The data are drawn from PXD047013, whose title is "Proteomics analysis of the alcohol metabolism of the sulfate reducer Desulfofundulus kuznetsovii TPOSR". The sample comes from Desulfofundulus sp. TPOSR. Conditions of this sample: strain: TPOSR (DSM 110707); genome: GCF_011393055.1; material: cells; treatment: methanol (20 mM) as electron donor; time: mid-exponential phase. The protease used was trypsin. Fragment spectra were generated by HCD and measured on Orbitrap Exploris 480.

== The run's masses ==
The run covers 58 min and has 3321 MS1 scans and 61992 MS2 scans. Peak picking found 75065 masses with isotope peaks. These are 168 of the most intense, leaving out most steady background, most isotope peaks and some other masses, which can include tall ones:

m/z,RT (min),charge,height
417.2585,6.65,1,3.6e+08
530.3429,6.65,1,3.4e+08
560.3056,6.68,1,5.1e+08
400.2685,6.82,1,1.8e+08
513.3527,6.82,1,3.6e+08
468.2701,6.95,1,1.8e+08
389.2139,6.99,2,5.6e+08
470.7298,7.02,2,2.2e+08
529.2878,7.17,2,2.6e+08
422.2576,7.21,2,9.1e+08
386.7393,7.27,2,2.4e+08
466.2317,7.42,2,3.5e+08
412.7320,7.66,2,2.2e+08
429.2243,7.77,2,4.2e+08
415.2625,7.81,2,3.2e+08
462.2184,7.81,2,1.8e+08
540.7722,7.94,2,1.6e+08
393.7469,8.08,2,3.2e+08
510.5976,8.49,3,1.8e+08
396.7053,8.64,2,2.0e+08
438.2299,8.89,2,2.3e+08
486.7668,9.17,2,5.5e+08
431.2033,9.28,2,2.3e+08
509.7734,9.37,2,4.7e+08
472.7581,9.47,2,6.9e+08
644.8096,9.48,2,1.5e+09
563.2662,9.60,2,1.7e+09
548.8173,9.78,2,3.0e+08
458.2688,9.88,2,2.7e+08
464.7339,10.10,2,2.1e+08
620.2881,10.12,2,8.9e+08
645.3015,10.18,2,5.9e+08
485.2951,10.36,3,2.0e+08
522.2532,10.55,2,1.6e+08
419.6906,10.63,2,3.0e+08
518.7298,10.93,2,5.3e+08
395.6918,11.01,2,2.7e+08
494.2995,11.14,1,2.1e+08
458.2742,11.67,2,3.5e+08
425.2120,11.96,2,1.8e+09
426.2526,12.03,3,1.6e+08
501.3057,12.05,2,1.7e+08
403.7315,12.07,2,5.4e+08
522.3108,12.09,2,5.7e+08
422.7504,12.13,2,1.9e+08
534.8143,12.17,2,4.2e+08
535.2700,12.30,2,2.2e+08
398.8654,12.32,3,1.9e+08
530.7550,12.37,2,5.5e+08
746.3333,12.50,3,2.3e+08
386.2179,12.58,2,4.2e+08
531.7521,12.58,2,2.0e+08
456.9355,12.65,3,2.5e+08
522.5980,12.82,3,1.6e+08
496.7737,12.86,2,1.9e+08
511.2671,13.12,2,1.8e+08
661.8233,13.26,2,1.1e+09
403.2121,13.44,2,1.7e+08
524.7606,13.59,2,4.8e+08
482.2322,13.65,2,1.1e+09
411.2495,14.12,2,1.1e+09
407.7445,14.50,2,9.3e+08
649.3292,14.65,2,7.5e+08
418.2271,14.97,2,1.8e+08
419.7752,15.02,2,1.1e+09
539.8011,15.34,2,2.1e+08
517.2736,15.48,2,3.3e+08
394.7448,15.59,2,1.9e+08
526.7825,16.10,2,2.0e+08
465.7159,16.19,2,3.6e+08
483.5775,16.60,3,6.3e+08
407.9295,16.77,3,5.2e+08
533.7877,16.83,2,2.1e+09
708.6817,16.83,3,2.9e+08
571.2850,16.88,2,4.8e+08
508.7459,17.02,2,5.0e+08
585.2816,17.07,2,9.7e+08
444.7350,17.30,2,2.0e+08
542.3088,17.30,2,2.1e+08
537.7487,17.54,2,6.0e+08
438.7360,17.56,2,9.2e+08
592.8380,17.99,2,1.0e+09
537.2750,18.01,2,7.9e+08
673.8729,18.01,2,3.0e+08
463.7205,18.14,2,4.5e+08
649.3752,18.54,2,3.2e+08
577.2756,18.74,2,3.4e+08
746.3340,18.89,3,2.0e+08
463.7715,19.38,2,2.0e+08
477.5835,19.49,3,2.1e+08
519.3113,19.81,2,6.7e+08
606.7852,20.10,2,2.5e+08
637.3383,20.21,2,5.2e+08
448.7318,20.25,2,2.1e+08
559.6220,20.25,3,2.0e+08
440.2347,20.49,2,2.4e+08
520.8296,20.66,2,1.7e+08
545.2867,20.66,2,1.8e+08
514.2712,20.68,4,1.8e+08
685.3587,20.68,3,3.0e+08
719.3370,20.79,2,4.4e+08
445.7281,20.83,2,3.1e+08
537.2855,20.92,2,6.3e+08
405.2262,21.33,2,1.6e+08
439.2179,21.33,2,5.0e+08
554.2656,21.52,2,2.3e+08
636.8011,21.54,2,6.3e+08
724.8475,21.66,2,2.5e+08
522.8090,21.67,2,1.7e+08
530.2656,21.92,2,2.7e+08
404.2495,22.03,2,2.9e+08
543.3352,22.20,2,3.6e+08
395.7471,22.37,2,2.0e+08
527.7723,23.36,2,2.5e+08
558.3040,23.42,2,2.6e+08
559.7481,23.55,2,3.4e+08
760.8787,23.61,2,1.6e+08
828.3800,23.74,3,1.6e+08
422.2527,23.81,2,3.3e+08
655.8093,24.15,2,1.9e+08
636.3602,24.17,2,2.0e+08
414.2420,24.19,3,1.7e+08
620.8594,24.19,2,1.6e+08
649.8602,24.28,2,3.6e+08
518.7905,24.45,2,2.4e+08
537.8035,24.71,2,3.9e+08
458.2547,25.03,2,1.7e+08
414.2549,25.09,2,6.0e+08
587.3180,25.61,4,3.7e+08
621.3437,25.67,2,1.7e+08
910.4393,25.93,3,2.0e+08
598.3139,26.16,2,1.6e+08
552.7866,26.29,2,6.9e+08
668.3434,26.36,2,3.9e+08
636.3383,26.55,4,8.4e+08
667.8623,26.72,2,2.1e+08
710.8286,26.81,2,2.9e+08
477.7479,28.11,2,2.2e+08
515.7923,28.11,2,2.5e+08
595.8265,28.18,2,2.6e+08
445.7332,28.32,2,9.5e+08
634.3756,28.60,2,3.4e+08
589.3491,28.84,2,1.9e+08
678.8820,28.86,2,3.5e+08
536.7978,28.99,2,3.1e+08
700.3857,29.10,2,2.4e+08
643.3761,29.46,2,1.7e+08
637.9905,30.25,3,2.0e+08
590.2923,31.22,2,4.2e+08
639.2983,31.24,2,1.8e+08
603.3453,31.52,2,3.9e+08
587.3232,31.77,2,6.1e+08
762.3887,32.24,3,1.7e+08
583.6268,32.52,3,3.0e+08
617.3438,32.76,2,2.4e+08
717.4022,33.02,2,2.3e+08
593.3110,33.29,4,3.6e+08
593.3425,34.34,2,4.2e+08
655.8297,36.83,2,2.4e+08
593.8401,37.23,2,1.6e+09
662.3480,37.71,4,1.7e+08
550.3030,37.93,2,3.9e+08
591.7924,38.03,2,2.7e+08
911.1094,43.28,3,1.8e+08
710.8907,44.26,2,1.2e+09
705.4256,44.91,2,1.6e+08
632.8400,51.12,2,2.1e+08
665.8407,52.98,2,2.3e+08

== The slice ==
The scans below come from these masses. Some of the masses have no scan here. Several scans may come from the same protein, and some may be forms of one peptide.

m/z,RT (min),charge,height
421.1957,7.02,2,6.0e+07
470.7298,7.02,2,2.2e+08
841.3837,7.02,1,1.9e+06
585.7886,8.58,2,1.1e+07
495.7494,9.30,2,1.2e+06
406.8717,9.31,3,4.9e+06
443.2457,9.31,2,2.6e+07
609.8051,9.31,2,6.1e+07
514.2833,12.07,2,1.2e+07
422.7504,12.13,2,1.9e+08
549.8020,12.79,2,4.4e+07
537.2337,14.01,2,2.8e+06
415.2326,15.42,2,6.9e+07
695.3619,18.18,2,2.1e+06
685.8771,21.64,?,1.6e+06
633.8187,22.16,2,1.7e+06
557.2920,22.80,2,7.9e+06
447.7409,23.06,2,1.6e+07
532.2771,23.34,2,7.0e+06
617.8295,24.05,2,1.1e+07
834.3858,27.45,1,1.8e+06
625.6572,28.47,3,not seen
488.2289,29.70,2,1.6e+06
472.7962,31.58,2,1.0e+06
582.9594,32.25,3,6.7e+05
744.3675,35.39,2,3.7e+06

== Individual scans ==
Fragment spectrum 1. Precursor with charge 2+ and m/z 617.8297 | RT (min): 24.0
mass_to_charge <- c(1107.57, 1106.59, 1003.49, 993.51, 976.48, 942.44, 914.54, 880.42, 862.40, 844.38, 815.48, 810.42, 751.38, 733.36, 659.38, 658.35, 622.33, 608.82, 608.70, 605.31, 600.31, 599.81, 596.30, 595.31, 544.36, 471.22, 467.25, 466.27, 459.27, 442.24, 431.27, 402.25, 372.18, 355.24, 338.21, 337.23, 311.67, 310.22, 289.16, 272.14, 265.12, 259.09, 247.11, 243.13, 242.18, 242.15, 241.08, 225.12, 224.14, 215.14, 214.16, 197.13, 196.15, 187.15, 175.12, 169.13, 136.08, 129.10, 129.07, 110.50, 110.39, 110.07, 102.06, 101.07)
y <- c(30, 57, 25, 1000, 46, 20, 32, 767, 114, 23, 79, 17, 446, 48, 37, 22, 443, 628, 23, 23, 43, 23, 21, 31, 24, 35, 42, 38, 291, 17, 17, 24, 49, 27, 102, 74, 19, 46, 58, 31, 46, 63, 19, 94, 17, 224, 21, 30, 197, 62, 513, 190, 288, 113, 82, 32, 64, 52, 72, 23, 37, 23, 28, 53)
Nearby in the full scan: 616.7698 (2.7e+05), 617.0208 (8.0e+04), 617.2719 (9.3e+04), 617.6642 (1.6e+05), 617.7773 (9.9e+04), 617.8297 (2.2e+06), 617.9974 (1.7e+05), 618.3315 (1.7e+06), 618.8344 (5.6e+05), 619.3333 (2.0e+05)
Peaks accounted for:
y1 +R: 175.12
y2 +N: 289.16
y3 +L: 402.25
y4 +G: 459.27
y5 +Y: 622.33
y5²⁺: 311.67
y6 +E: 751.38
y7 +E: 880.42
y8 +I: 993.51
y9 +I: 1106.59
b2 +QI: 242.15
b3 +I: 355.24
y2-NH3: 272.14
y4-NH3: 442.24
y5-NH3: 605.31
y6-H2O: 733.36
y7-H2O: 862.40
y8-NH3: 976.48
b2-H2O: 224.14
b2-NH3: 225.12
b3-H2O: 337.23
b3-NH3: 338.21
b4-H2O: 466.27
b4-NH3: 467.25
b5-H2O: 595.31
b5-NH3: 596.30
a1: 101.07
a2: 214.16
parent-H2O²⁺: 608.82
int. EE-H2O: 241.08
int. IE: 243.13
int. EE: 259.09
int. IEE: 372.18
imm. E: 102.06
imm. Y: 136.08
Possible sequences:
1) QIIEEYGLNR - 0.99
Source protein: Heterodisulfide reductase subunit A (SAMN02745219_00967, A0A1M6DM15, Desulfofundulus thermosubterraneus)

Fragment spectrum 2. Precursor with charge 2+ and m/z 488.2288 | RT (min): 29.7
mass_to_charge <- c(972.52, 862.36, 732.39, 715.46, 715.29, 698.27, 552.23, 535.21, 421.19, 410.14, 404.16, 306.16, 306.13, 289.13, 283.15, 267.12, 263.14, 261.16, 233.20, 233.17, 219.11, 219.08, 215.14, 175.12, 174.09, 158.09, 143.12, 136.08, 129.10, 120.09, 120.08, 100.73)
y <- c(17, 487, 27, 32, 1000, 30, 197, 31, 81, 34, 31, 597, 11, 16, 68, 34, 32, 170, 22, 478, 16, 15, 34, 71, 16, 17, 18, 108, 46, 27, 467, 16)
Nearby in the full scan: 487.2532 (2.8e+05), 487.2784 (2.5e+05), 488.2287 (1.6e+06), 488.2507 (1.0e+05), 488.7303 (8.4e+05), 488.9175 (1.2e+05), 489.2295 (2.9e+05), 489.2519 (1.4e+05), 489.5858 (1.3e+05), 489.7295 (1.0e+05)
Peaks accounted for:
y1 +R: 175.12
y2 +M: 306.16
y3 +D: 421.19
y4 +M: 552.23
y5 +Y: 715.29
y6 +F: 862.36
b2 +IF: 261.16
y1-NH3: 158.09
y2-NH3: 289.13
y3-NH3: 404.16
y4-NH3: 535.21
y5-NH3: 698.27
a2: 233.17
imm. F: 120.08
imm. Y: 136.08
Possible sequences:
1) IFYMDMR - 0.99
Source protein: Heterodisulfide reductase subunit A (SAMN02745219_00967, A0A1M6DM15, Desulfofundulus thermosubterraneus)

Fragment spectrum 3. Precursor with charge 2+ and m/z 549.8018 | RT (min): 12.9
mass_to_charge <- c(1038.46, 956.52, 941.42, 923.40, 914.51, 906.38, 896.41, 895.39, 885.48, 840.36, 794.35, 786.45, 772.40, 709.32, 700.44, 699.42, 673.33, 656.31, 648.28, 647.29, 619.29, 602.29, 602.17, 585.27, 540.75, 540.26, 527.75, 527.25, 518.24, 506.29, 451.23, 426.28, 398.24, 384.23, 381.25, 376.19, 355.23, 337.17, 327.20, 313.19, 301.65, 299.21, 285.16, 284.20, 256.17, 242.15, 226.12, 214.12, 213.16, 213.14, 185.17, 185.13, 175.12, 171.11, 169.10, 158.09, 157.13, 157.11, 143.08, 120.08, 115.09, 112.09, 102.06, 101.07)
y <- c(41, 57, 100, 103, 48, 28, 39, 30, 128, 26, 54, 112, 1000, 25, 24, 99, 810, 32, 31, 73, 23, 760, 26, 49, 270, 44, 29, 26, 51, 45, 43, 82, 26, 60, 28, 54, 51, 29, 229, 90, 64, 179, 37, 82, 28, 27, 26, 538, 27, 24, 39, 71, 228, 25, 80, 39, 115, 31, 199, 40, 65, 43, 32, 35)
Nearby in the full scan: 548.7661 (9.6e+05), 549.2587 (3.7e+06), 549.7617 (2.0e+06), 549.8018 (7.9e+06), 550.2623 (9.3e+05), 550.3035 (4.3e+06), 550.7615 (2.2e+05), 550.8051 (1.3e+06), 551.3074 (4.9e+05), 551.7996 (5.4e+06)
Peaks accounted for:
y1 +R: 175.12
y3 +SN: 376.19
y5 +PE: 602.29
y5²⁺: 301.65
y6 +A: 673.33
y6²⁺: 337.17
y7 +V: 772.40
y8 +I: 885.48
y9 +A: 956.52
b2 +AA: 143.08
b3 +A: 214.12
b4 +I: 327.20
b5 +V: 426.28
y1-H2O: 157.11
y1-NH3: 158.09
y5-NH3: 585.27
a2: 115.09
a4: 299.21
int. AI-CO: 157.13
int. AP: 169.10
int. VA: 171.11
int. AI: 185.13
int. IV-CO: 185.17
int. IV: 213.16
int. AAI: 256.17
int. AIV: 284.20
int. AAIV: 355.23
int. IVAP: 381.25
imm. E: 102.06
imm. R-NH3: 112.09
Possible sequences:
1) AAAIVAPESNR - 0.99
Source protein: Heterodisulfide reductase subunit A (SAMN02745219_00967, A0A1M6DM15, Desulfofundulus thermosubterraneus)

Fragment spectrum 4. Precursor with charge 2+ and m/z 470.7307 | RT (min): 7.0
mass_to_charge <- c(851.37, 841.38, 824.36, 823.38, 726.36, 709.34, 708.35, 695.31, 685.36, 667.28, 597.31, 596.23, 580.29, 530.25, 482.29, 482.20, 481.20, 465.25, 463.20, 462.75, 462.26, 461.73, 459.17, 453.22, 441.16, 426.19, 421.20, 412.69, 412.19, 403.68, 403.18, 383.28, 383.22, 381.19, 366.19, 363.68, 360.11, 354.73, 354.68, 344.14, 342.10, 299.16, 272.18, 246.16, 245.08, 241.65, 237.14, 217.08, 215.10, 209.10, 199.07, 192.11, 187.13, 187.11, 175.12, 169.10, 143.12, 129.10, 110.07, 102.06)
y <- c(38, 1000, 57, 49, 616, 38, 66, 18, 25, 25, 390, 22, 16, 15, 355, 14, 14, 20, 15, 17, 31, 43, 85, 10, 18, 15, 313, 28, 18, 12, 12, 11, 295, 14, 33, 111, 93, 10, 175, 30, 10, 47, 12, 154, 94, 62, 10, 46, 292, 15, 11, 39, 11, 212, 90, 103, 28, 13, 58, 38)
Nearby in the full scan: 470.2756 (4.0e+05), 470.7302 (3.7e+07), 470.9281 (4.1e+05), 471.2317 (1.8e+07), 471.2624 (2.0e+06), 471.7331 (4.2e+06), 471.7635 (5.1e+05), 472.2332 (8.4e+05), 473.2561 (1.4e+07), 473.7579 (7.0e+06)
Peaks accounted for:
y1 +R: 175.12
y2 +A: 246.16
y3 +H: 383.22
y4 +V: 482.29
y4²⁺: 241.65
y5 +D: 597.31
y5²⁺: 299.16
y6 +E: 726.36
y6²⁺: 363.68
y7 +D: 841.38
y7²⁺: 421.20
b2 +VD: 215.10
b3 +E: 344.14
b4 +D: 459.17
b6 +VH: 695.31
y3-NH3: 366.19
y4-NH3: 465.25
y5-NH3: 580.29
y6-H2O: 708.35
y6-H2O²⁺: 354.68
y7-H2O: 823.38
y7-NH3: 824.36
y7-H2O²⁺: 412.19
y7-NH3²⁺: 412.69
b4-H2O: 441.16
a2: 187.11
parent-H2O²⁺: 461.73
int. HA: 209.10
int. DE-CO: 217.08
int. VH: 237.14
int. DE: 245.08
int. DED-H2O: 342.10
int. DED: 360.11
int. EDVH: 481.20
imm. E: 102.06
imm. H: 110.07
Possible sequences:
1) VDEDVHAR - 0.99
Source protein: NADP-reducing hydrogenase subunit HndA (SAMN02745219_01254, A0A1M6EMV7, Desulfofundulus thermosubterraneus)

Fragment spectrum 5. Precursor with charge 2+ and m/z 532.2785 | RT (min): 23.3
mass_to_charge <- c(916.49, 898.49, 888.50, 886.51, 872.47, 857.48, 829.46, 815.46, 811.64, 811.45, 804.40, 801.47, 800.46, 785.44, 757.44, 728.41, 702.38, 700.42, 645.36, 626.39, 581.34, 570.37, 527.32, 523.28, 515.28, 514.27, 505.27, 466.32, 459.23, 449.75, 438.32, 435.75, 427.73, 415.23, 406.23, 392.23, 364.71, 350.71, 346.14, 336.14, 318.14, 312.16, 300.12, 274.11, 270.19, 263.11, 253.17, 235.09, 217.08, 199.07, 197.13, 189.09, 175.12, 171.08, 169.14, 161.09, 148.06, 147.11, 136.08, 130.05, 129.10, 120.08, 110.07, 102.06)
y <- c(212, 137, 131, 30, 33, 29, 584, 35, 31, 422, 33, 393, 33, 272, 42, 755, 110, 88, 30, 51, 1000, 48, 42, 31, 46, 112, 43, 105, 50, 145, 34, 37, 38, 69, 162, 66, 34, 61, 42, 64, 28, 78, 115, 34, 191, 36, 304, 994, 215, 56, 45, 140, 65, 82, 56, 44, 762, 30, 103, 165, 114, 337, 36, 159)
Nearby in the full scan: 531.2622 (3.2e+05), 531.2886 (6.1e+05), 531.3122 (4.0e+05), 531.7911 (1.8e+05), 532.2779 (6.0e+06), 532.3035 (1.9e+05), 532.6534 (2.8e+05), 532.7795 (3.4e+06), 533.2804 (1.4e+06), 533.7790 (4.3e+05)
Peaks accounted for:
y1 +E: 148.06
y2 +S: 235.09
y3 +T: 336.14
b2 +LR: 270.19
b4 +PV: 466.32
b5 +D: 581.34
b6 +F: 728.41
b6²⁺: 364.71
b7 +T: 829.46
b7²⁺: 415.23
b8 +S: 916.49
y1-H2O: 130.05
y2-H2O: 217.08
b2-NH3: 253.17
b7-H2O: 811.45
b7-H2O²⁺: 406.23
b8-H2O: 898.49
b8-H2O²⁺: 449.75
a4: 438.32
a6: 700.42
a7: 801.47
a8: 888.50
parent-H2O²⁺: 523.28
int. TS-CO: 161.09
int. PV-CO: 169.14
int. TS-H2O: 171.08
int. TS: 189.09
int. PV: 197.13
int. DF: 263.11
int. PVD: 312.16
int. PVDF: 459.23
imm. E: 102.06
imm. F: 120.08
Possible sequences:
1) LRPVDFTSE - 0.99
Source protein: Heterodisulfide reductase subunit A (SAMN02745219_00967, A0A1M6DM15, Desulfofundulus thermosubterraneus)

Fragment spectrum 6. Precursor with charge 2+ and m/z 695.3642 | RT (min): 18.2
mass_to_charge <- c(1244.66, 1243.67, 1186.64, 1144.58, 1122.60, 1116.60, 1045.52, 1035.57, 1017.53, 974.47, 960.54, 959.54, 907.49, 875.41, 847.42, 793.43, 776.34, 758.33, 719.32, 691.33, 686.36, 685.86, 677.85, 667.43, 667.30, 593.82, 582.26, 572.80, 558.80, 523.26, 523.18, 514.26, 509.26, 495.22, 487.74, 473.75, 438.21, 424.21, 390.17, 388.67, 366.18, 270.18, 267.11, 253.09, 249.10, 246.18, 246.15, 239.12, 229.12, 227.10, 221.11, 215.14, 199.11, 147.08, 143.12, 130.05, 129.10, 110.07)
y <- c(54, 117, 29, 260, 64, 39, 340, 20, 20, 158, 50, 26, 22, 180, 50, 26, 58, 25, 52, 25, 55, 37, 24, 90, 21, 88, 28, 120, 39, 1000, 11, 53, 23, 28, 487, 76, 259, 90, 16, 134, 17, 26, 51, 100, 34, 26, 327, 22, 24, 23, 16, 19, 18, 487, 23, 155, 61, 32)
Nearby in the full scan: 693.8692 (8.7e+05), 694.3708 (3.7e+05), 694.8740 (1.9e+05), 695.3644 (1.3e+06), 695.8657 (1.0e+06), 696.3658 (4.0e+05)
Peaks accounted for:
y1 +Q: 147.08
y2 +V: 246.15
b2 +DH: 253.09
b3 +L: 366.18
b4 +E: 495.22
b5 +S: 582.26
b6 +H: 719.32
b7 +G: 776.34
b7²⁺: 388.67
b8 +V: 875.41
b8²⁺: 438.21
b9 +V: 974.47
b9²⁺: 487.74
b10 +A: 1045.52
b10²⁺: 523.26
b11 +V: 1144.58
b11²⁺: 572.80
y1-NH3: 130.05
y2-NH3: 229.12
b7-H2O: 758.33
b10-H2O²⁺: 514.26
parent-H2O²⁺: 686.36
int. VVA: 270.18
imm. H: 110.07
Possible sequences:
1) DHLESHGVVAVVQ - 0.98
Source protein: Heterodisulfide reductase subunit A (SAMN02745219_00967, A0A1M6DM15, Desulfofundulus thermosubterraneus)

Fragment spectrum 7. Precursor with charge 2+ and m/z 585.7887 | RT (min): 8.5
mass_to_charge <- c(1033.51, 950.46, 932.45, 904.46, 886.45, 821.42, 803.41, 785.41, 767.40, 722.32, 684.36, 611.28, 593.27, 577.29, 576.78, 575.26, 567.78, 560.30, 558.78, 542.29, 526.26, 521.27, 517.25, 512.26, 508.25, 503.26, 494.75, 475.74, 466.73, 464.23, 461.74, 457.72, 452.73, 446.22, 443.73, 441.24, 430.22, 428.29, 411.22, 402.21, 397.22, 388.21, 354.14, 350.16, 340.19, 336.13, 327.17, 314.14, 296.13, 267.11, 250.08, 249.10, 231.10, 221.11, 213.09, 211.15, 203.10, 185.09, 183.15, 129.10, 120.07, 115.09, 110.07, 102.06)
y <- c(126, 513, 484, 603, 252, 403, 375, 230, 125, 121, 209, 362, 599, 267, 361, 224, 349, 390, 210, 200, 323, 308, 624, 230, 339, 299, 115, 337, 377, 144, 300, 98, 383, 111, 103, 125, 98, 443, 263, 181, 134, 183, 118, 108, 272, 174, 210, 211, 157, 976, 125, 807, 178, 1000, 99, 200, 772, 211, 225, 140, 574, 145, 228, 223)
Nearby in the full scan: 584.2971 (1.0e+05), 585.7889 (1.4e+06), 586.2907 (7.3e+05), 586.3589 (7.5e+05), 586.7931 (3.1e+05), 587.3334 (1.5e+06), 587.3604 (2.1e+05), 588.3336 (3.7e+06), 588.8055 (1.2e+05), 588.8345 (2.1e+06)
Peaks accounted for:
y1 +T: 120.07
y2 +T: 221.11
y3 +E: 350.16
y5 +PL: 560.30
y8 +SKE: 904.46
y9²⁺ +H: 521.27
b2 +EH: 267.11
b3 +S: 354.14
b5 +KE: 611.28
b7 +PL: 821.42
b7²⁺: 411.22
b8 +E: 950.46
b8²⁺: 475.74
b9²⁺ +T: 526.26
y2-H2O: 203.10
y8-H2O: 886.45
y8-H2O²⁺: 443.73
y9-H2O²⁺: 512.26
b2-H2O: 249.10
b3-H2O: 336.13
b4-H2O: 464.23
b5-H2O: 593.27
b7-H2O: 803.41
b7-H2O²⁺: 402.21
b8-H2O: 932.45
b8-H2O²⁺: 466.73
b9-H2O: 1033.51
b9-H2O²⁺: 517.25
a1: 102.06
parent-H2O²⁺: 576.78
int. PL-CO: 183.15
int. PL: 211.15
int. ET-H2O: 213.09
int. ET: 231.10
int. EPL: 340.19
int. PLET: 441.24
imm. H: 110.07
Possible sequences:
1) EHSKEPLETT - 0.99
Source protein: Heterodisulfide reductase subunit A (SAMN02745219_00967, A0A1M6DM15, Desulfofundulus thermosubterraneus)

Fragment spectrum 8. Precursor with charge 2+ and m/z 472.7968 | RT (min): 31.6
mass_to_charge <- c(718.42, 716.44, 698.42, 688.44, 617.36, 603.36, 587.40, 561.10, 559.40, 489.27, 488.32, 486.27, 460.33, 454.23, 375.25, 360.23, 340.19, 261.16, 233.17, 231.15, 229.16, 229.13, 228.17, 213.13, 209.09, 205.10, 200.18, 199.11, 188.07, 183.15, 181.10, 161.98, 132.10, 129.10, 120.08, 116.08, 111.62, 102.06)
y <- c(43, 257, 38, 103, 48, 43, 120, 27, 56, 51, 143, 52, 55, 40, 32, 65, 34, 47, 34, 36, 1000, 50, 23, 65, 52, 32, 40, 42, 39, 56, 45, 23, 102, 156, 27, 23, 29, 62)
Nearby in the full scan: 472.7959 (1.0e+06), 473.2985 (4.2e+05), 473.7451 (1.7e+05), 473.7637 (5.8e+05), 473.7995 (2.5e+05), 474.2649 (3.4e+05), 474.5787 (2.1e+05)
Peaks accounted for:
y1 +L: 132.10
y2 +P: 229.16
b4: 489.27
b5 +K: 617.36
b6 +V: 716.44
b6-H2O: 698.42
a1: 102.06
a6: 688.44
int. KV-CO: 200.18
int. KV: 228.17
int. FL-CO: 233.17
int. FL: 261.16
int. VFL: 360.23
imm. F: 120.08
Possible sequences:
1) EVFLKVPL - 0.95
Source protein: BREX system P-loop protein BrxC (SAMN02745219_00251, A0A1M6ARM4, Desulfofundulus thermosubterraneus)

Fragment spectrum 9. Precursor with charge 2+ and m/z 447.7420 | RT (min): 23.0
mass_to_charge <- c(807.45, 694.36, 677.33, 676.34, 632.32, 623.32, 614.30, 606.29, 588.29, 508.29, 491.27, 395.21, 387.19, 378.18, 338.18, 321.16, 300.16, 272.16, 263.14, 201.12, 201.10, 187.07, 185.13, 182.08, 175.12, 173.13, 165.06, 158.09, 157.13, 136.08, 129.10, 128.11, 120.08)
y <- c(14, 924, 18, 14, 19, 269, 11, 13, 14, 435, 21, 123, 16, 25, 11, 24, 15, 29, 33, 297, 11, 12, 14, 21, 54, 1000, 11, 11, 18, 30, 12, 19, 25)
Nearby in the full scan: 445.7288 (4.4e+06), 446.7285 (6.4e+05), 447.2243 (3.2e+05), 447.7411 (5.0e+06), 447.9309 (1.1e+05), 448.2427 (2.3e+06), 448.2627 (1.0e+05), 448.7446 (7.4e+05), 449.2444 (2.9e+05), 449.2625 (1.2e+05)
Peaks accounted for:
y1 +R: 175.12
y2 +Y: 338.18
y3 +G: 395.21
y4 +L: 508.29
y5 +D: 623.32
y6 +A: 694.36
b2 +SL: 201.12
b3 +A: 272.16
b4 +D: 387.19
y1-NH3: 158.09
y2-NH3: 321.16
y3-NH3: 378.18
y4-NH3: 491.27
y5-NH3: 606.29
y6-H2O: 676.34
y6-NH3: 677.33
a2: 173.13
int. LA-CO: 157.13
int. LA: 185.13
int. AD: 187.07
int. LAD: 300.16
imm. Y: 136.08
Possible sequences:
1) SLADLGYR - 0.99
Source protein: Heterodisulfide reductase subunit A (SAMN02745219_00967, A0A1M6DM15, Desulfofundulus thermosubterraneus)

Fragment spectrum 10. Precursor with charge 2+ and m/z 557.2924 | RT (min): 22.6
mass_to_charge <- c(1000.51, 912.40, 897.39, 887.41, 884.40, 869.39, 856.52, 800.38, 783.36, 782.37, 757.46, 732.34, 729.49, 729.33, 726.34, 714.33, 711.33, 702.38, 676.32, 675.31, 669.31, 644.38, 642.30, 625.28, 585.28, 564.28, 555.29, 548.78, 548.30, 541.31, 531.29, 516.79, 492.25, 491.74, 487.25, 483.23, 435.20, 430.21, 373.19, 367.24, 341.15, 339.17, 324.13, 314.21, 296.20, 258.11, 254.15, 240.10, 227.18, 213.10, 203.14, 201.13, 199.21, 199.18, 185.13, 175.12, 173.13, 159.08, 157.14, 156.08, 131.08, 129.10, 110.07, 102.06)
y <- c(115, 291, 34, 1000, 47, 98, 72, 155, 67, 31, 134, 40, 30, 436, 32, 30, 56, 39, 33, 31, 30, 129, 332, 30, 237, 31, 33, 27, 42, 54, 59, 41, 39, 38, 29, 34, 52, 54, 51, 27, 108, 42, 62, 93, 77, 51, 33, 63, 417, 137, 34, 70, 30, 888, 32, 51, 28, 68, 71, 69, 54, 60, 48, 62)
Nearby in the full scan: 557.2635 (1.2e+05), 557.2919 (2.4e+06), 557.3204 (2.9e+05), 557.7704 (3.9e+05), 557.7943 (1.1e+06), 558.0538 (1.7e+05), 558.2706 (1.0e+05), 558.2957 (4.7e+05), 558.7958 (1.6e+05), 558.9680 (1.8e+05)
Peaks accounted for:
y1 +H: 156.08
y2 +G: 213.10
y5 +PFQ: 585.28
y6 +G: 642.30
y7 +S: 729.33
y8 +A: 800.38
y9 +S: 887.41
b2 +IL: 227.18
b3 +S: 314.21
y3-NH3: 324.13
y6-NH3: 625.28
y7-H2O: 711.33
y8-H2O: 782.37
y9-H2O: 869.39
y9-H2O²⁺: 435.20
y10-H2O²⁺: 491.74
b3-H2O: 296.20
b4-H2O: 367.24
a2: 199.18
int. SA-CO: 131.08
int. SA: 159.08
int. LS-CO: 173.13
int. LS: 201.13
int. PFQ: 373.19
int. GPFQ: 430.21
imm. H: 110.07
y10-H2O²⁺ 13C: 492.25
Possible sequences:
1) ILSASGPFQGH - 0.99
Source protein: Heterodisulfide reductase subunit A (SAMN02745219_00967, A0A1M6DM15, Desulfofundulus thermosubterraneus)

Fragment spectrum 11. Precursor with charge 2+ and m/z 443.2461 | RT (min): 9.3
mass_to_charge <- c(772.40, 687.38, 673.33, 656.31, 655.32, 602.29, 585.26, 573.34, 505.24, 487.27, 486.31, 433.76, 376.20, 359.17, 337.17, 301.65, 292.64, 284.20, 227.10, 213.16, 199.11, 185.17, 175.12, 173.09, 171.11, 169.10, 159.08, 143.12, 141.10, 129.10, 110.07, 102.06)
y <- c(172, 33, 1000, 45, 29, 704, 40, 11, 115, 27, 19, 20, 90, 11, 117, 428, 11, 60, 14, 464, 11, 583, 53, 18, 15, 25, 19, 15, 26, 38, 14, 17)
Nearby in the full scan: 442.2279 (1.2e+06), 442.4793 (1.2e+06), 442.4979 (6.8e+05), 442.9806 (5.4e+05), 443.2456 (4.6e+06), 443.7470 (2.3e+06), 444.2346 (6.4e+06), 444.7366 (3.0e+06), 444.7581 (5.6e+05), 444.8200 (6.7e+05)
Relative to scan 3, this peptide measures about 213.11 Da lighter. Shared peaks include that scan's y1, y3, y5, y5²⁺, y6, y6²⁺ and y7. Shifted by that mass: scan 3's b5 to 213.16 (b2 here).
Peaks accounted for:
y1 +R: 175.12
y3 +SN: 376.20
y4 +E: 505.24
y5 +P: 602.29
y5²⁺: 301.65
y6 +A: 673.33
y6²⁺: 337.17
y7 +V: 772.40
b2 +IV: 213.16
b3 +A: 284.20
y3-NH3: 359.17
y5-NH3: 585.26
y5-H2O²⁺: 292.64
y6-H2O: 655.32
y6-NH3: 656.31
a2: 185.17
int. AP-CO: 141.10
int. VA-CO: 143.12
int. AP: 169.10
int. VA: 171.11
int. PE-CO: 199.11
int. PE: 227.10
imm. E: 102.06
Possible sequences:
1) IVAPESNR - 0.99
Source protein: Heterodisulfide reductase subunit A (SAMN02745219_00967, A0A1M6DM15, Desulfofundulus thermosubterraneus)

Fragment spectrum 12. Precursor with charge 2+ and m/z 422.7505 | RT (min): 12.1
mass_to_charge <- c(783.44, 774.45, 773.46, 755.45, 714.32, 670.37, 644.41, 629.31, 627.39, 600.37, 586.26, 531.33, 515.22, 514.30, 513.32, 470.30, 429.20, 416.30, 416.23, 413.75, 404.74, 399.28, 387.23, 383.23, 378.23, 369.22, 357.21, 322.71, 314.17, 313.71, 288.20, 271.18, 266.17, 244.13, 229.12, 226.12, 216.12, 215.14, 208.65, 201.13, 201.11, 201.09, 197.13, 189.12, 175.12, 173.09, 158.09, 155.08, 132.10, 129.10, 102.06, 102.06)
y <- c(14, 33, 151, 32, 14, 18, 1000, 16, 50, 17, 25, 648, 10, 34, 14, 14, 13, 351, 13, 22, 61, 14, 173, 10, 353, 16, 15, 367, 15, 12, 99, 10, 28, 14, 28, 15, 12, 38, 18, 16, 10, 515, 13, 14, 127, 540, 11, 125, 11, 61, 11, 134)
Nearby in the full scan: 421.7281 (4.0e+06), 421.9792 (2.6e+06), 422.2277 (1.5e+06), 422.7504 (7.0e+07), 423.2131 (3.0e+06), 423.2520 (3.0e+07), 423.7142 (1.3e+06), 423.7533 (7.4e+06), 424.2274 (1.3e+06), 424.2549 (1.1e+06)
Peaks accounted for:
y1 +R: 175.12
y3 +LK: 416.30
y5 +EV: 644.41
y5²⁺: 322.71
y6 +E: 773.46
y6²⁺: 387.23
b2 +AE: 201.09
b4 +EV: 429.20
y1-NH3: 158.09
y3-NH3: 399.28
y5-NH3: 627.39
y5-H2O²⁺: 313.71
y6-H2O: 755.45
y6-H2O²⁺: 378.23
a2: 173.09
parent-H2O²⁺: 413.75
int. EV-CO: 201.13
int. EV: 229.12
int. EVLK: 470.30
imm. E: 102.06
Possible sequences:
1) AEEVLKR - 0.30
Source protein: Type I restriction enzyme endonuclease subunit (SAMN02745219_02200, A0A1M6I4V8, Desulfofundulus thermosubterraneus), if the peptide is right

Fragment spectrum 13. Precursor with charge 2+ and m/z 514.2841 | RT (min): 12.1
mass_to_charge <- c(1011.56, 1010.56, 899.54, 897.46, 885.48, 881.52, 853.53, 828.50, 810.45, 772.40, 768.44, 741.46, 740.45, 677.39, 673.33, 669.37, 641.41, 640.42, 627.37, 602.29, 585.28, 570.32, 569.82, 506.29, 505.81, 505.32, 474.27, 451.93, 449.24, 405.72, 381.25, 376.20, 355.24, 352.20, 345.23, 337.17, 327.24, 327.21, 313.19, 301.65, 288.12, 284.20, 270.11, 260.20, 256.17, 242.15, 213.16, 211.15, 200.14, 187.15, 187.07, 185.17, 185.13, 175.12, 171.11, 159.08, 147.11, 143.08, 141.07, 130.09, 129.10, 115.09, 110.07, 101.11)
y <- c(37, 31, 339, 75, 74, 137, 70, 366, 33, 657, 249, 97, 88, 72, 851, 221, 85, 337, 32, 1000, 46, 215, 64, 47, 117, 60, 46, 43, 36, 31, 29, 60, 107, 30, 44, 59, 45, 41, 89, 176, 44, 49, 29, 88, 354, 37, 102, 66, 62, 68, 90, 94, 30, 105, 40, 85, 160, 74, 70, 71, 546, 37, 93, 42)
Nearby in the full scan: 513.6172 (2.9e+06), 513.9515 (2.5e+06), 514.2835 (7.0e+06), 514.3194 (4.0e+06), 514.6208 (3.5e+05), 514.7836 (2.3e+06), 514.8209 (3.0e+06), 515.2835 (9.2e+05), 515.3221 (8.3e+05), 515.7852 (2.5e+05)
Compared with scan 3, the neutral mass is about 71.04 Da lighter. Shared peaks include that scan's y1, y3, y5, y5²⁺, y6, y6²⁺, y7 and y8. Shifted by that mass: that scan's b4 to 256.17 (b3 here), b5 to 355.24 (b4 here).
Peaks accounted for:
y1 +R: 175.12
y3 +SN: 376.20
y5 +PE: 602.29
y5²⁺: 301.65
y6 +A: 673.33
y6²⁺: 337.17
y7 +V: 772.40
y8 +I: 885.48
b2 +AA: 143.08
b3 +I: 256.17
b4 +V: 355.24
b6-H2O: 505.32
a2: 115.09
int. VA: 171.11
int. AI: 185.13
int. IV-CO: 185.17
int. IV: 213.16
int. AIV: 284.20
int. IVAP: 381.25
Possible sequences:
1) AAIVAPESNR - 0.99
Source protein: Heterodisulfide reductase subunit A (SAMN02745219_00967, A0A1M6DM15, Desulfofundulus thermosubterraneus)

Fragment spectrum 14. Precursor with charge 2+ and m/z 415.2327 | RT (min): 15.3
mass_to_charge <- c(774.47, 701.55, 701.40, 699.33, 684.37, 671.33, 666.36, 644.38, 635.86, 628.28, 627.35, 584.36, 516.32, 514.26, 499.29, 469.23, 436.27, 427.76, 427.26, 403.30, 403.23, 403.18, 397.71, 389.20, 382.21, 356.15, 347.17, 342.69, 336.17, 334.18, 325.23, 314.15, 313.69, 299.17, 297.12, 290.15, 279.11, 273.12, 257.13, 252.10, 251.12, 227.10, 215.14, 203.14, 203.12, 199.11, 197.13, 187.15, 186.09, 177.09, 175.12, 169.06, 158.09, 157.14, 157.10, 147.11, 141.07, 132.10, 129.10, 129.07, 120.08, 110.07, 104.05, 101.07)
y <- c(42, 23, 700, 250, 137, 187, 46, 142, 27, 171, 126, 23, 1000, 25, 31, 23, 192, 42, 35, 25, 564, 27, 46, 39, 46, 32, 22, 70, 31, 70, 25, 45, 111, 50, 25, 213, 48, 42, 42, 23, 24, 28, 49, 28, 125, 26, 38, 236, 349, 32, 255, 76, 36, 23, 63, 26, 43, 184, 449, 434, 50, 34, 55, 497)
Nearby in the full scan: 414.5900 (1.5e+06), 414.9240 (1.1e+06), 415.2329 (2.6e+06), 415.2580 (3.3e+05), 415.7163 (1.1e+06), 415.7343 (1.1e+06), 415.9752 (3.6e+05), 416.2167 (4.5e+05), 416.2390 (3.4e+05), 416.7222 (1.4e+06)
Peaks accounted for:
y1 +R: 175.12
y2 +D: 290.15
y3 +L: 403.23
y4 +L: 516.32
y5 +Q: 644.38
y6 +G: 701.40
b2 +GA: 129.07
b3 +G: 186.09
b4 +Q: 314.15
y2-NH3: 273.12
y4-NH3: 499.29
y5-NH3: 627.35
y5-H2O²⁺: 313.69
y6-NH3: 684.37
y6-NH3²⁺: 342.69
b4-NH3: 297.12
a2: 101.07
a3: 158.09
int. AGQ: 257.13
int. GQL: 299.17
Possible sequences:
1) GAGQLLDR - 0.99
Source protein: NADP-reducing hydrogenase subunit HndA (SAMN02745219_01254, A0A1M6EMV7, Desulfofundulus thermosubterraneus)

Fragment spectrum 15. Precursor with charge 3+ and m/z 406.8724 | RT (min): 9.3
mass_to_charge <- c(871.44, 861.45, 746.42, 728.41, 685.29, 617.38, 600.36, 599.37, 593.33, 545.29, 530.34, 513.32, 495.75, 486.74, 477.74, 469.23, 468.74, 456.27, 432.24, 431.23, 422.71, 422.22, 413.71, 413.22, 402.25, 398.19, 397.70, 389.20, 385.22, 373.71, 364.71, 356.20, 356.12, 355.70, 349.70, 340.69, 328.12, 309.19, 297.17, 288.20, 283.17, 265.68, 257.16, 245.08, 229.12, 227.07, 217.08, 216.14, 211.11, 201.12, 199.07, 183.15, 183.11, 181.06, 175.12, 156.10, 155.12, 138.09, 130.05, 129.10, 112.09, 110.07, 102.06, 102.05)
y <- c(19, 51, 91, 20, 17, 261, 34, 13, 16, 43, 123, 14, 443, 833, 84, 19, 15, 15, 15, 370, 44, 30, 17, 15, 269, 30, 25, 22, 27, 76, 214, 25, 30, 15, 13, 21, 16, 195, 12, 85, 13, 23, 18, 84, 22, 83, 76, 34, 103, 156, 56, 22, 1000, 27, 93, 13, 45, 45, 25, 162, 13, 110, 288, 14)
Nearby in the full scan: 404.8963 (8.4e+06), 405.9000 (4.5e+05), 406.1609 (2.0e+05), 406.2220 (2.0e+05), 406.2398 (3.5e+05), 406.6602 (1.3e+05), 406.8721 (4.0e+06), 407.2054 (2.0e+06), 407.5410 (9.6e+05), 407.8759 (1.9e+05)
Peaks accounted for:
y1 +R: 175.12
y2 +L: 288.20
y3 +N: 402.25
y4 +K: 530.34
y4²⁺: 265.68
y5 +S: 617.38
y5²⁺: 309.19
y6 +E: 746.42
y6²⁺: 373.71
y7 +D: 861.45
y7²⁺: 431.23
y8²⁺ +E: 495.75
y9²⁺ +V: 545.29
b2 +EV: 229.12
y3-NH3: 385.22
y4-NH3: 513.32
y4-NH3²⁺: 257.16
y5-H2O: 599.37
y6-H2O: 728.41
y6-H2O²⁺: 364.71
y7-H2O²⁺: 422.22
y7-NH3²⁺: 422.71
y8-H2O²⁺: 486.74
b2-H2O: 211.11
a1: 102.06
a2: 201.12
int. ES-H2O: 199.07
int. SK: 216.14
int. ES: 217.08
int. ED-H2O: 227.07
int. ED: 245.08
imm. R-NH3: 112.09
Possible sequences:
1) EVEDESKNLR - 0.99
Source protein: Heterodisulfide reductase subunit A (SAMN02745219_00967, A0A1M6DM15, Desulfofundulus thermosubterraneus)

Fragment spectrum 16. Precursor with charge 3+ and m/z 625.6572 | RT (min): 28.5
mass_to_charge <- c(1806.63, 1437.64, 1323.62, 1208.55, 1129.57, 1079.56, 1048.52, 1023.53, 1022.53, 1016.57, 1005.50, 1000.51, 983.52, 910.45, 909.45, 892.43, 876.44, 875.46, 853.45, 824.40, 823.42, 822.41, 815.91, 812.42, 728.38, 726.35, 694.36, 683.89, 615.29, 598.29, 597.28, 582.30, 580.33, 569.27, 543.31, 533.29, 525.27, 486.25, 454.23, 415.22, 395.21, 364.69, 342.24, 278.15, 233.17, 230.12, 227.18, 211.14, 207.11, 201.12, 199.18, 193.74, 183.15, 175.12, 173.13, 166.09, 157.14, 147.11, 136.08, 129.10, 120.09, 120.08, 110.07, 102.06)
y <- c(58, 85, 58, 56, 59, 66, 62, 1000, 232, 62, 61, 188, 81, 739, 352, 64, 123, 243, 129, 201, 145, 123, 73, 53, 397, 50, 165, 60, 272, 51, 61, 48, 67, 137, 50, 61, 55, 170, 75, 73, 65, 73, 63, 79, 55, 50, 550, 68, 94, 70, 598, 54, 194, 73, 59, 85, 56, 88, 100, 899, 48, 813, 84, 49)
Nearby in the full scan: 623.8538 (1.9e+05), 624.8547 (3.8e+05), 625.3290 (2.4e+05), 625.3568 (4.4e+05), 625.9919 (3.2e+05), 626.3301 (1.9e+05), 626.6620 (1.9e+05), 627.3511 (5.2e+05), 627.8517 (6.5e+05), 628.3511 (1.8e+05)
Peaks accounted for:
y1 +K: 147.11
y2 +M: 278.15
y3 +H: 415.22
y4 +A: 486.25
y5 +E: 615.29
y6 +L: 728.38
y6²⁺: 364.69
y7 +F: 875.46
y8 +F: 1022.53
y9 +G: 1079.56
y11 +ED: 1323.62
y12 +N: 1437.64
y14²⁺ +PL: 824.40
b8: 853.45
b9 +F: 1000.51
y1-H2O: 129.10
y5-H2O: 597.28
y8-NH3: 1005.50
b2-NH3: 211.14
b10-H2O: 1129.57
int. PLNE: 454.23
imm. E: 102.06
imm. H: 110.07
imm. F: 120.08
Possible sequences:
1) KVPLNEDGFFLEAHMK - 0.99
Source protein: Heterodisulfide reductase subunit A (SAMN02745219_00967, A0A1M6DM15, Desulfofundulus thermosubterraneus)

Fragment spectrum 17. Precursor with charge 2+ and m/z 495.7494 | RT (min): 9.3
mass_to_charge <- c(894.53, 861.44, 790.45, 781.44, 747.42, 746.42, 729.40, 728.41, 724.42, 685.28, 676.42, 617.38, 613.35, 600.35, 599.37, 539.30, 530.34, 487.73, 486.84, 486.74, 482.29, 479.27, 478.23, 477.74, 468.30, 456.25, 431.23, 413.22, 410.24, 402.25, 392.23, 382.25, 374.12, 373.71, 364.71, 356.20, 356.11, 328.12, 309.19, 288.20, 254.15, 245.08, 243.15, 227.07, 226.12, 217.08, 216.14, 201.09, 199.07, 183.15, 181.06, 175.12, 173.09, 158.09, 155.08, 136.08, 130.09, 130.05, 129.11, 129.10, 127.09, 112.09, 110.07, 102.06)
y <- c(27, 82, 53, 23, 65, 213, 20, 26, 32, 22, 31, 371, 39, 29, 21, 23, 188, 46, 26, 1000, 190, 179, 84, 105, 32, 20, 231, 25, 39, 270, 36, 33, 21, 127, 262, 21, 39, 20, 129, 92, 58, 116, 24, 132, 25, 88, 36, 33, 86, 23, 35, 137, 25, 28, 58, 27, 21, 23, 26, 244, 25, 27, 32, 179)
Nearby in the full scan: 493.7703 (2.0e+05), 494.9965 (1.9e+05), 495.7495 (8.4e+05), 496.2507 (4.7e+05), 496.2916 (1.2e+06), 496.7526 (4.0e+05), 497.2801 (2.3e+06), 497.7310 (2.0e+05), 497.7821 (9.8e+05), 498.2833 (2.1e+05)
Against scan 15, the neutral mass is about 228.11 Da lighter. The two peak together, so the shorter may have broken off the longer in the ion source. Recurring here: that scan's y3, y4, y5, y5²⁺, y6, y6²⁺, y7 and y7²⁺.
Peaks accounted for:
y1 +R: 175.12
y2 +L: 288.20
y3 +N: 402.25
y4 +K: 530.34
y5 +S: 617.38
y5²⁺: 309.19
y6 +E: 746.42
y6²⁺: 373.71
y7 +D: 861.44
y7²⁺: 431.23
b2 +ED: 245.08
b3 +E: 374.12
y1-NH3: 158.09
y5-NH3: 600.35
y6-H2O: 728.41
y6-NH3: 729.40
y6-H2O²⁺: 364.71
b2-H2O: 227.07
b3-H2O: 356.11
b6-H2O: 685.28
a1: 102.06
a2: 217.08
parent-H2O²⁺: 486.74
int. SK: 216.14
int. KN: 243.15
imm. R-NH3: 112.09
imm. R: 129.11
Possible sequences:
1) EDESKNLR - 0.99
Source protein: Heterodisulfide reductase subunit A (SAMN02745219_00967, A0A1M6DM15, Desulfofundulus thermosubterraneus)

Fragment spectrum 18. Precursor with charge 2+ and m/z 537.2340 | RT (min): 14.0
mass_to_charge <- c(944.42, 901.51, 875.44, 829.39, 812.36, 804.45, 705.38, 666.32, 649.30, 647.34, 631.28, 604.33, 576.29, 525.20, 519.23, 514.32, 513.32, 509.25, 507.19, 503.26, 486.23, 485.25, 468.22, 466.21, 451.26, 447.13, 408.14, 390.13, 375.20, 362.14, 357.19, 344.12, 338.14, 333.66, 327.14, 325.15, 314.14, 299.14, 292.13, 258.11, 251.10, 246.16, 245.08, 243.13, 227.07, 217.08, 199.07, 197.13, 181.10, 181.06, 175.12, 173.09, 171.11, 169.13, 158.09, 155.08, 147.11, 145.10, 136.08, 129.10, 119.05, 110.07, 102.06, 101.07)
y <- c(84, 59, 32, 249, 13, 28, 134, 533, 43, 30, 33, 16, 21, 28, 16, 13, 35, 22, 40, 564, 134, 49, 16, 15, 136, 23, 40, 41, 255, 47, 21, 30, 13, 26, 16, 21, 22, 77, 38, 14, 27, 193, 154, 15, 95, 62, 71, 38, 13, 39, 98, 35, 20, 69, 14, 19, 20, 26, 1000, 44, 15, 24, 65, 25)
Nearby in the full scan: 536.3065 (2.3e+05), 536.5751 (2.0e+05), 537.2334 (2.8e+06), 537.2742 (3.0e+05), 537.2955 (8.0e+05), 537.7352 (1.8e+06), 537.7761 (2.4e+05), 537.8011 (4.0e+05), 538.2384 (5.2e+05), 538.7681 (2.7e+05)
Peaks accounted for:
y1 +R: 175.12
y2 +A: 246.16
y3 +E: 375.20
y4 +Q: 503.26
y5 +Y: 666.32
y5²⁺: 333.66
y6 +Y: 829.39
y7 +D: 944.42
b2 +ED: 245.08
b3 +Y: 408.14
y1-NH3: 158.09
y3-H2O: 357.19
y4-H2O: 485.25
y4-NH3: 486.23
y4-H2O²⁺: 243.13
y5-NH3: 649.30
y5-NH3²⁺: 325.15
y6-NH3: 812.36
b2-H2O: 227.07
b3-H2O: 390.13
a1: 102.06
a2: 217.08
int. QE: 258.11
int. YQ: 292.13
int. YY-CO: 299.14
int. YY: 327.14
imm. Q: 101.07
imm. Y: 136.08
Possible sequences:
1) EDYYQEAR - 0.99
Source protein: Heterodisulfide reductase subunit A (SAMN02745219_00967, A0A1M6DM15, Desulfofundulus thermosubterraneus)

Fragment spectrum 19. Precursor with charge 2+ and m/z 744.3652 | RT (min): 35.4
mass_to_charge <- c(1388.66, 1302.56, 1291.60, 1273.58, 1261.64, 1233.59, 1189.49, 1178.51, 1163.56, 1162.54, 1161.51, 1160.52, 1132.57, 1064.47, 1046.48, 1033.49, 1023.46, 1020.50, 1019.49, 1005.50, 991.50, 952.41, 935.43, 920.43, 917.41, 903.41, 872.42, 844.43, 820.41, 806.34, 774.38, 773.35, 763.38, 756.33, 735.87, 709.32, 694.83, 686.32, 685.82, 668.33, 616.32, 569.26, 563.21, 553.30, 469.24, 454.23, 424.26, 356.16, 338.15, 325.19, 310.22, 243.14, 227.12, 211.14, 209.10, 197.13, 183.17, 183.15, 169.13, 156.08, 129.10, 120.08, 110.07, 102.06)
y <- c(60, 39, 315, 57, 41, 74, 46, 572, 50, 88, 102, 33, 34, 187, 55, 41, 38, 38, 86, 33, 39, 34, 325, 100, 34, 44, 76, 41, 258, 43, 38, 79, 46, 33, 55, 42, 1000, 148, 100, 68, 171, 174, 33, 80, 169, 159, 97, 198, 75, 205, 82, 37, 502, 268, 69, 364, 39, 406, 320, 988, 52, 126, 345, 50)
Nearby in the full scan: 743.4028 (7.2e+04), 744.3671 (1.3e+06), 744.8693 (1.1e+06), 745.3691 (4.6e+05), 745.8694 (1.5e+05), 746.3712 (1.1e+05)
Peaks accounted for:
y1 +H: 156.08
y2 +A: 227.12
y3 +E: 356.16
y4 +L: 469.24
y5 +F: 616.32
y6 +F: 763.38
y7 +G: 820.41
y8 +D: 935.43
y9 +E: 1064.47
y10 +N: 1178.51
y11 +L: 1291.60
y12 +P: 1388.66
y12²⁺: 694.83
b2 +VP: 197.13
b3 +L: 310.22
b4 +N: 424.26
b5 +E: 553.30
b6 +D: 668.33
b8 +GF: 872.42
b9 +F: 1019.49
b10 +L: 1132.57
y2-H2O: 209.10
y3-H2O: 338.15
y10-H2O: 1160.52
y11-H2O: 1273.58
y12-H2O²⁺: 685.82
y12-NH3²⁺: 686.32
a2: 169.13
a8: 844.43
a9: 991.50
int. PL-CO: 183.15
int. PL: 211.14
int. PLN: 325.19
int. PLNE: 454.23
int. PLNED: 569.26
imm. E: 102.06
imm. H: 110.07
imm. F: 120.08
Possible sequences:
1) VPLNEDGFFLEAH - 0.99
Source protein: Heterodisulfide reductase subunit A (SAMN02745219_00967, A0A1M6DM15, Desulfofundulus thermosubterraneus)

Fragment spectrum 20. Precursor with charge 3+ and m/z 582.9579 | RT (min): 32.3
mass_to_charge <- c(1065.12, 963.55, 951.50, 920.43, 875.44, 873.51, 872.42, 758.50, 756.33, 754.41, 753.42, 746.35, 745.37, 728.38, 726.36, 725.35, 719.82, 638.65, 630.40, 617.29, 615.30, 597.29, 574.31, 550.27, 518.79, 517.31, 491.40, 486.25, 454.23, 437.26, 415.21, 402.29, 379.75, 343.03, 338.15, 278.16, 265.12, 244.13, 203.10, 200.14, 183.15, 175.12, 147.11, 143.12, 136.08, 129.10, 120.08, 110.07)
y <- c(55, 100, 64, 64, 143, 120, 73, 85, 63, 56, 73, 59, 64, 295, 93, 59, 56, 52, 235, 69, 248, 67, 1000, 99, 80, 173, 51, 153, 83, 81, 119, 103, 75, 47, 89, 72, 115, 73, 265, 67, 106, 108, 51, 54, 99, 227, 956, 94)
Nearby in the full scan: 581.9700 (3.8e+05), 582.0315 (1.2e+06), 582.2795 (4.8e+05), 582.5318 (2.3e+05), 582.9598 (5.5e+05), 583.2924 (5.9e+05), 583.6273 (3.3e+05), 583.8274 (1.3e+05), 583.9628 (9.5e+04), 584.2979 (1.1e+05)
Compared with scan 16, the neutral mass is about 128.10 Da lighter. Recurring here: scan 16's y1, y2, y3, y4, y5, y6 and y7. Moved by the same mass: that scan's b8 to 725.35 (b7 here), b9 to 872.42 (b8 here).
Peaks accounted for:
y1 +K: 147.11
y2 +M: 278.16
y3 +H: 415.21
y4 +A: 486.25
y5 +E: 615.30
y6 +L: 728.38
y7 +F: 875.44
b7: 725.35
b8 +F: 872.42
y1-H2O: 129.10
y5-H2O: 597.29
b13-H2O²⁺: 726.36
int. EAH: 338.15
int. PLNE: 454.23
imm. H: 110.07
imm. F: 120.08
Possible sequences:
1) VPLNEDGFFLEAHMK - 0.99
Source protein: Heterodisulfide reductase subunit A (SAMN02745219_00967, A0A1M6DM15, Desulfofundulus thermosubterraneus)

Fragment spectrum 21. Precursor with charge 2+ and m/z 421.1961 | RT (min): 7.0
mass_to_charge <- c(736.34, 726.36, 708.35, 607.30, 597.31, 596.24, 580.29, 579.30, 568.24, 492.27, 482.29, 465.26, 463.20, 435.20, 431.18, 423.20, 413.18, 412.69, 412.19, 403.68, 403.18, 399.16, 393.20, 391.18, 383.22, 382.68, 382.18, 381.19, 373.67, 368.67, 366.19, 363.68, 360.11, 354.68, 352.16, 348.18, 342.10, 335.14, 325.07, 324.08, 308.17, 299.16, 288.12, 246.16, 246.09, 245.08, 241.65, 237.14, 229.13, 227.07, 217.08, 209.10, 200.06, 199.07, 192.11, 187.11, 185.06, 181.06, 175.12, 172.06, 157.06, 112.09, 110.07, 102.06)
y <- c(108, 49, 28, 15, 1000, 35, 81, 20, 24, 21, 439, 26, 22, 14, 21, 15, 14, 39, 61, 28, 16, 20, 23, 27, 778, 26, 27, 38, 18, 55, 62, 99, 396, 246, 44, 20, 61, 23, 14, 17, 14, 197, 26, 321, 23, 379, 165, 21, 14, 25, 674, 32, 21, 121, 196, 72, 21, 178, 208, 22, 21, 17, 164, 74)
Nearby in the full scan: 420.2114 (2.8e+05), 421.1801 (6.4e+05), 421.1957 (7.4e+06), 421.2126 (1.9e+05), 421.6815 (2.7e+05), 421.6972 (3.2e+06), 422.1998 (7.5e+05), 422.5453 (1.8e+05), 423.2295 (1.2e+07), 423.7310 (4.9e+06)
Against scan 4, this peptide measures about 99.07 Da lighter. The two peak together, so the shorter may have broken off the longer in the ion source. The peaks in common include that scan's y2, y3, y4, y4²⁺, y5, y5²⁺, y6 and y6²⁺. Shifted by that mass: that scan's b3 to 245.08 (b2 here), b4 to 360.11 (b3 here), b6 to 596.24 (b5 here).
Peaks accounted for:
y1 +R: 175.12
y2 +A: 246.16
y3 +H: 383.22
y4 +V: 482.29
y4²⁺: 241.65
y5 +D: 597.31
y5²⁺: 299.16
y6 +E: 726.36
y6²⁺: 363.68
b2 +DE: 245.08
b3 +D: 360.11
b5 +VH: 596.24
y2-NH3: 229.13
y3-NH3: 366.19
y4-NH3: 465.26
y5-H2O: 579.30
y5-NH3: 580.29
y6-H2O: 708.35
y6-H2O²⁺: 354.68
b2-H2O: 227.07
b3-H2O: 342.10
a2: 217.08
a5: 568.24
parent-H2O²⁺: 412.19
parent-NH3²⁺: 412.69
int. HA: 209.10
int. VH: 237.14
int. VHA: 308.17
int. DVH: 352.16
int. DVHA: 423.20
imm. E: 102.06
imm. H: 110.07
imm. R-NH3: 112.09
Possible sequences:
1) DEDVHAR - 0.99
Source protein: NADP-reducing hydrogenase subunit HndA (SAMN02745219_01254, A0A1M6EMV7, Desulfofundulus thermosubterraneus)

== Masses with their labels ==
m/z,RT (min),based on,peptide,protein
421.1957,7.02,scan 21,DEDVHAR,NADP-reducing hydrogenase subunit HndA (A0A1M6EMV7)
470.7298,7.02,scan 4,VDEDVHAR,NADP-reducing hydrogenase subunit HndA (A0A1M6EMV7)
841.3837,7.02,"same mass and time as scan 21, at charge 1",DEDVHAR,NADP-reducing hydrogenase subunit HndA (A0A1M6EMV7)
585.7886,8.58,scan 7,EHSKEPLETT,Heterodisulfide reductase subunit A (A0A1M6DM15)
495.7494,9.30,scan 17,EDESKNLR,Heterodisulfide reductase subunit A (A0A1M6DM15)
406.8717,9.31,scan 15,EVEDESKNLR,Heterodisulfide reductase subunit A (A0A1M6DM15)
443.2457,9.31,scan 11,IVAPESNR,Heterodisulfide reductase subunit A (A0A1M6DM15)
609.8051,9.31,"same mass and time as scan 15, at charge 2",EVEDESKNLR,Heterodisulfide reductase subunit A (A0A1M6DM15)
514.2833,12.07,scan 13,AAIVAPESNR,Heterodisulfide reductase subunit A (A0A1M6DM15)
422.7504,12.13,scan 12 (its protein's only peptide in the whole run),AEEVLKR (only a guess),"Type I restriction enzyme endonuclease subunit (A0A1M6I4V8), if the peptide is right (rests on one peptide)"
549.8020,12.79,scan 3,AAAIVAPESNR,Heterodisulfide reductase subunit A (A0A1M6DM15)
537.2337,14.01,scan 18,EDYYQEAR,Heterodisulfide reductase subunit A (A0A1M6DM15)
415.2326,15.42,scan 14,GAGQLLDR,NADP-reducing hydrogenase subunit HndA (A0A1M6EMV7)
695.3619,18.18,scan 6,DHLESHGVVAVVQ,Heterodisulfide reductase subunit A (A0A1M6DM15)
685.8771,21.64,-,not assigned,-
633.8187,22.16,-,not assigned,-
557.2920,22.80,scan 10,ILSASGPFQGH,Heterodisulfide reductase subunit A (A0A1M6DM15)
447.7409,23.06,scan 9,SLADLGYR,Heterodisulfide reductase subunit A (A0A1M6DM15)
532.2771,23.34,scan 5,LRPVDFTSE,Heterodisulfide reductase subunit A (A0A1M6DM15)
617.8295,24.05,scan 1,QIIEEYGLNR,Heterodisulfide reductase subunit A (A0A1M6DM15)
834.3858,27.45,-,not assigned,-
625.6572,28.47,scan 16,KVPLNEDGFFLEAHMK,Heterodisulfide reductase subunit A (A0A1M6DM15)
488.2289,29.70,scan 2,IFYMDMR,Heterodisulfide reductase subunit A (A0A1M6DM15)
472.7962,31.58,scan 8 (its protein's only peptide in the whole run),EVFLKVPL,BREX system P-loop protein BrxC (A0A1M6ARM4) (rests on one peptide)
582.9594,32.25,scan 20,VPLNEDGFFLEAHMK,Heterodisulfide reductase subunit A (A0A1M6DM15)
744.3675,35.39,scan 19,VPLNEDGFFLEAH,Heterodisulfide reductase subunit A (A0A1M6DM15)

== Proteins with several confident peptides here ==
- Scans 1, 2, 3, 5, 6, 7, 9, 10, 11, 13, 15, 16, 17, 18, 19 and 20: 16 peptides of Heterodisulfide reductase subunit A (SAMN02745219_00967, A0A1M6DM15, Desulfofundulus thermosubterraneus). These scans cover residues 211-221, 269-285, 316-325, 493-502, 598-605, 780-787, 834-844, 851-875 and 910-922 of its 991 residues.
- Scans 4, 14 and 21: 3 peptides of NADP-reducing hydrogenase subunit HndA (SAMN02745219_01254, A0A1M6EMV7, Desulfofundulus thermosubterraneus). These scans cover residues 94-101 and 138-145 of its 160 residues.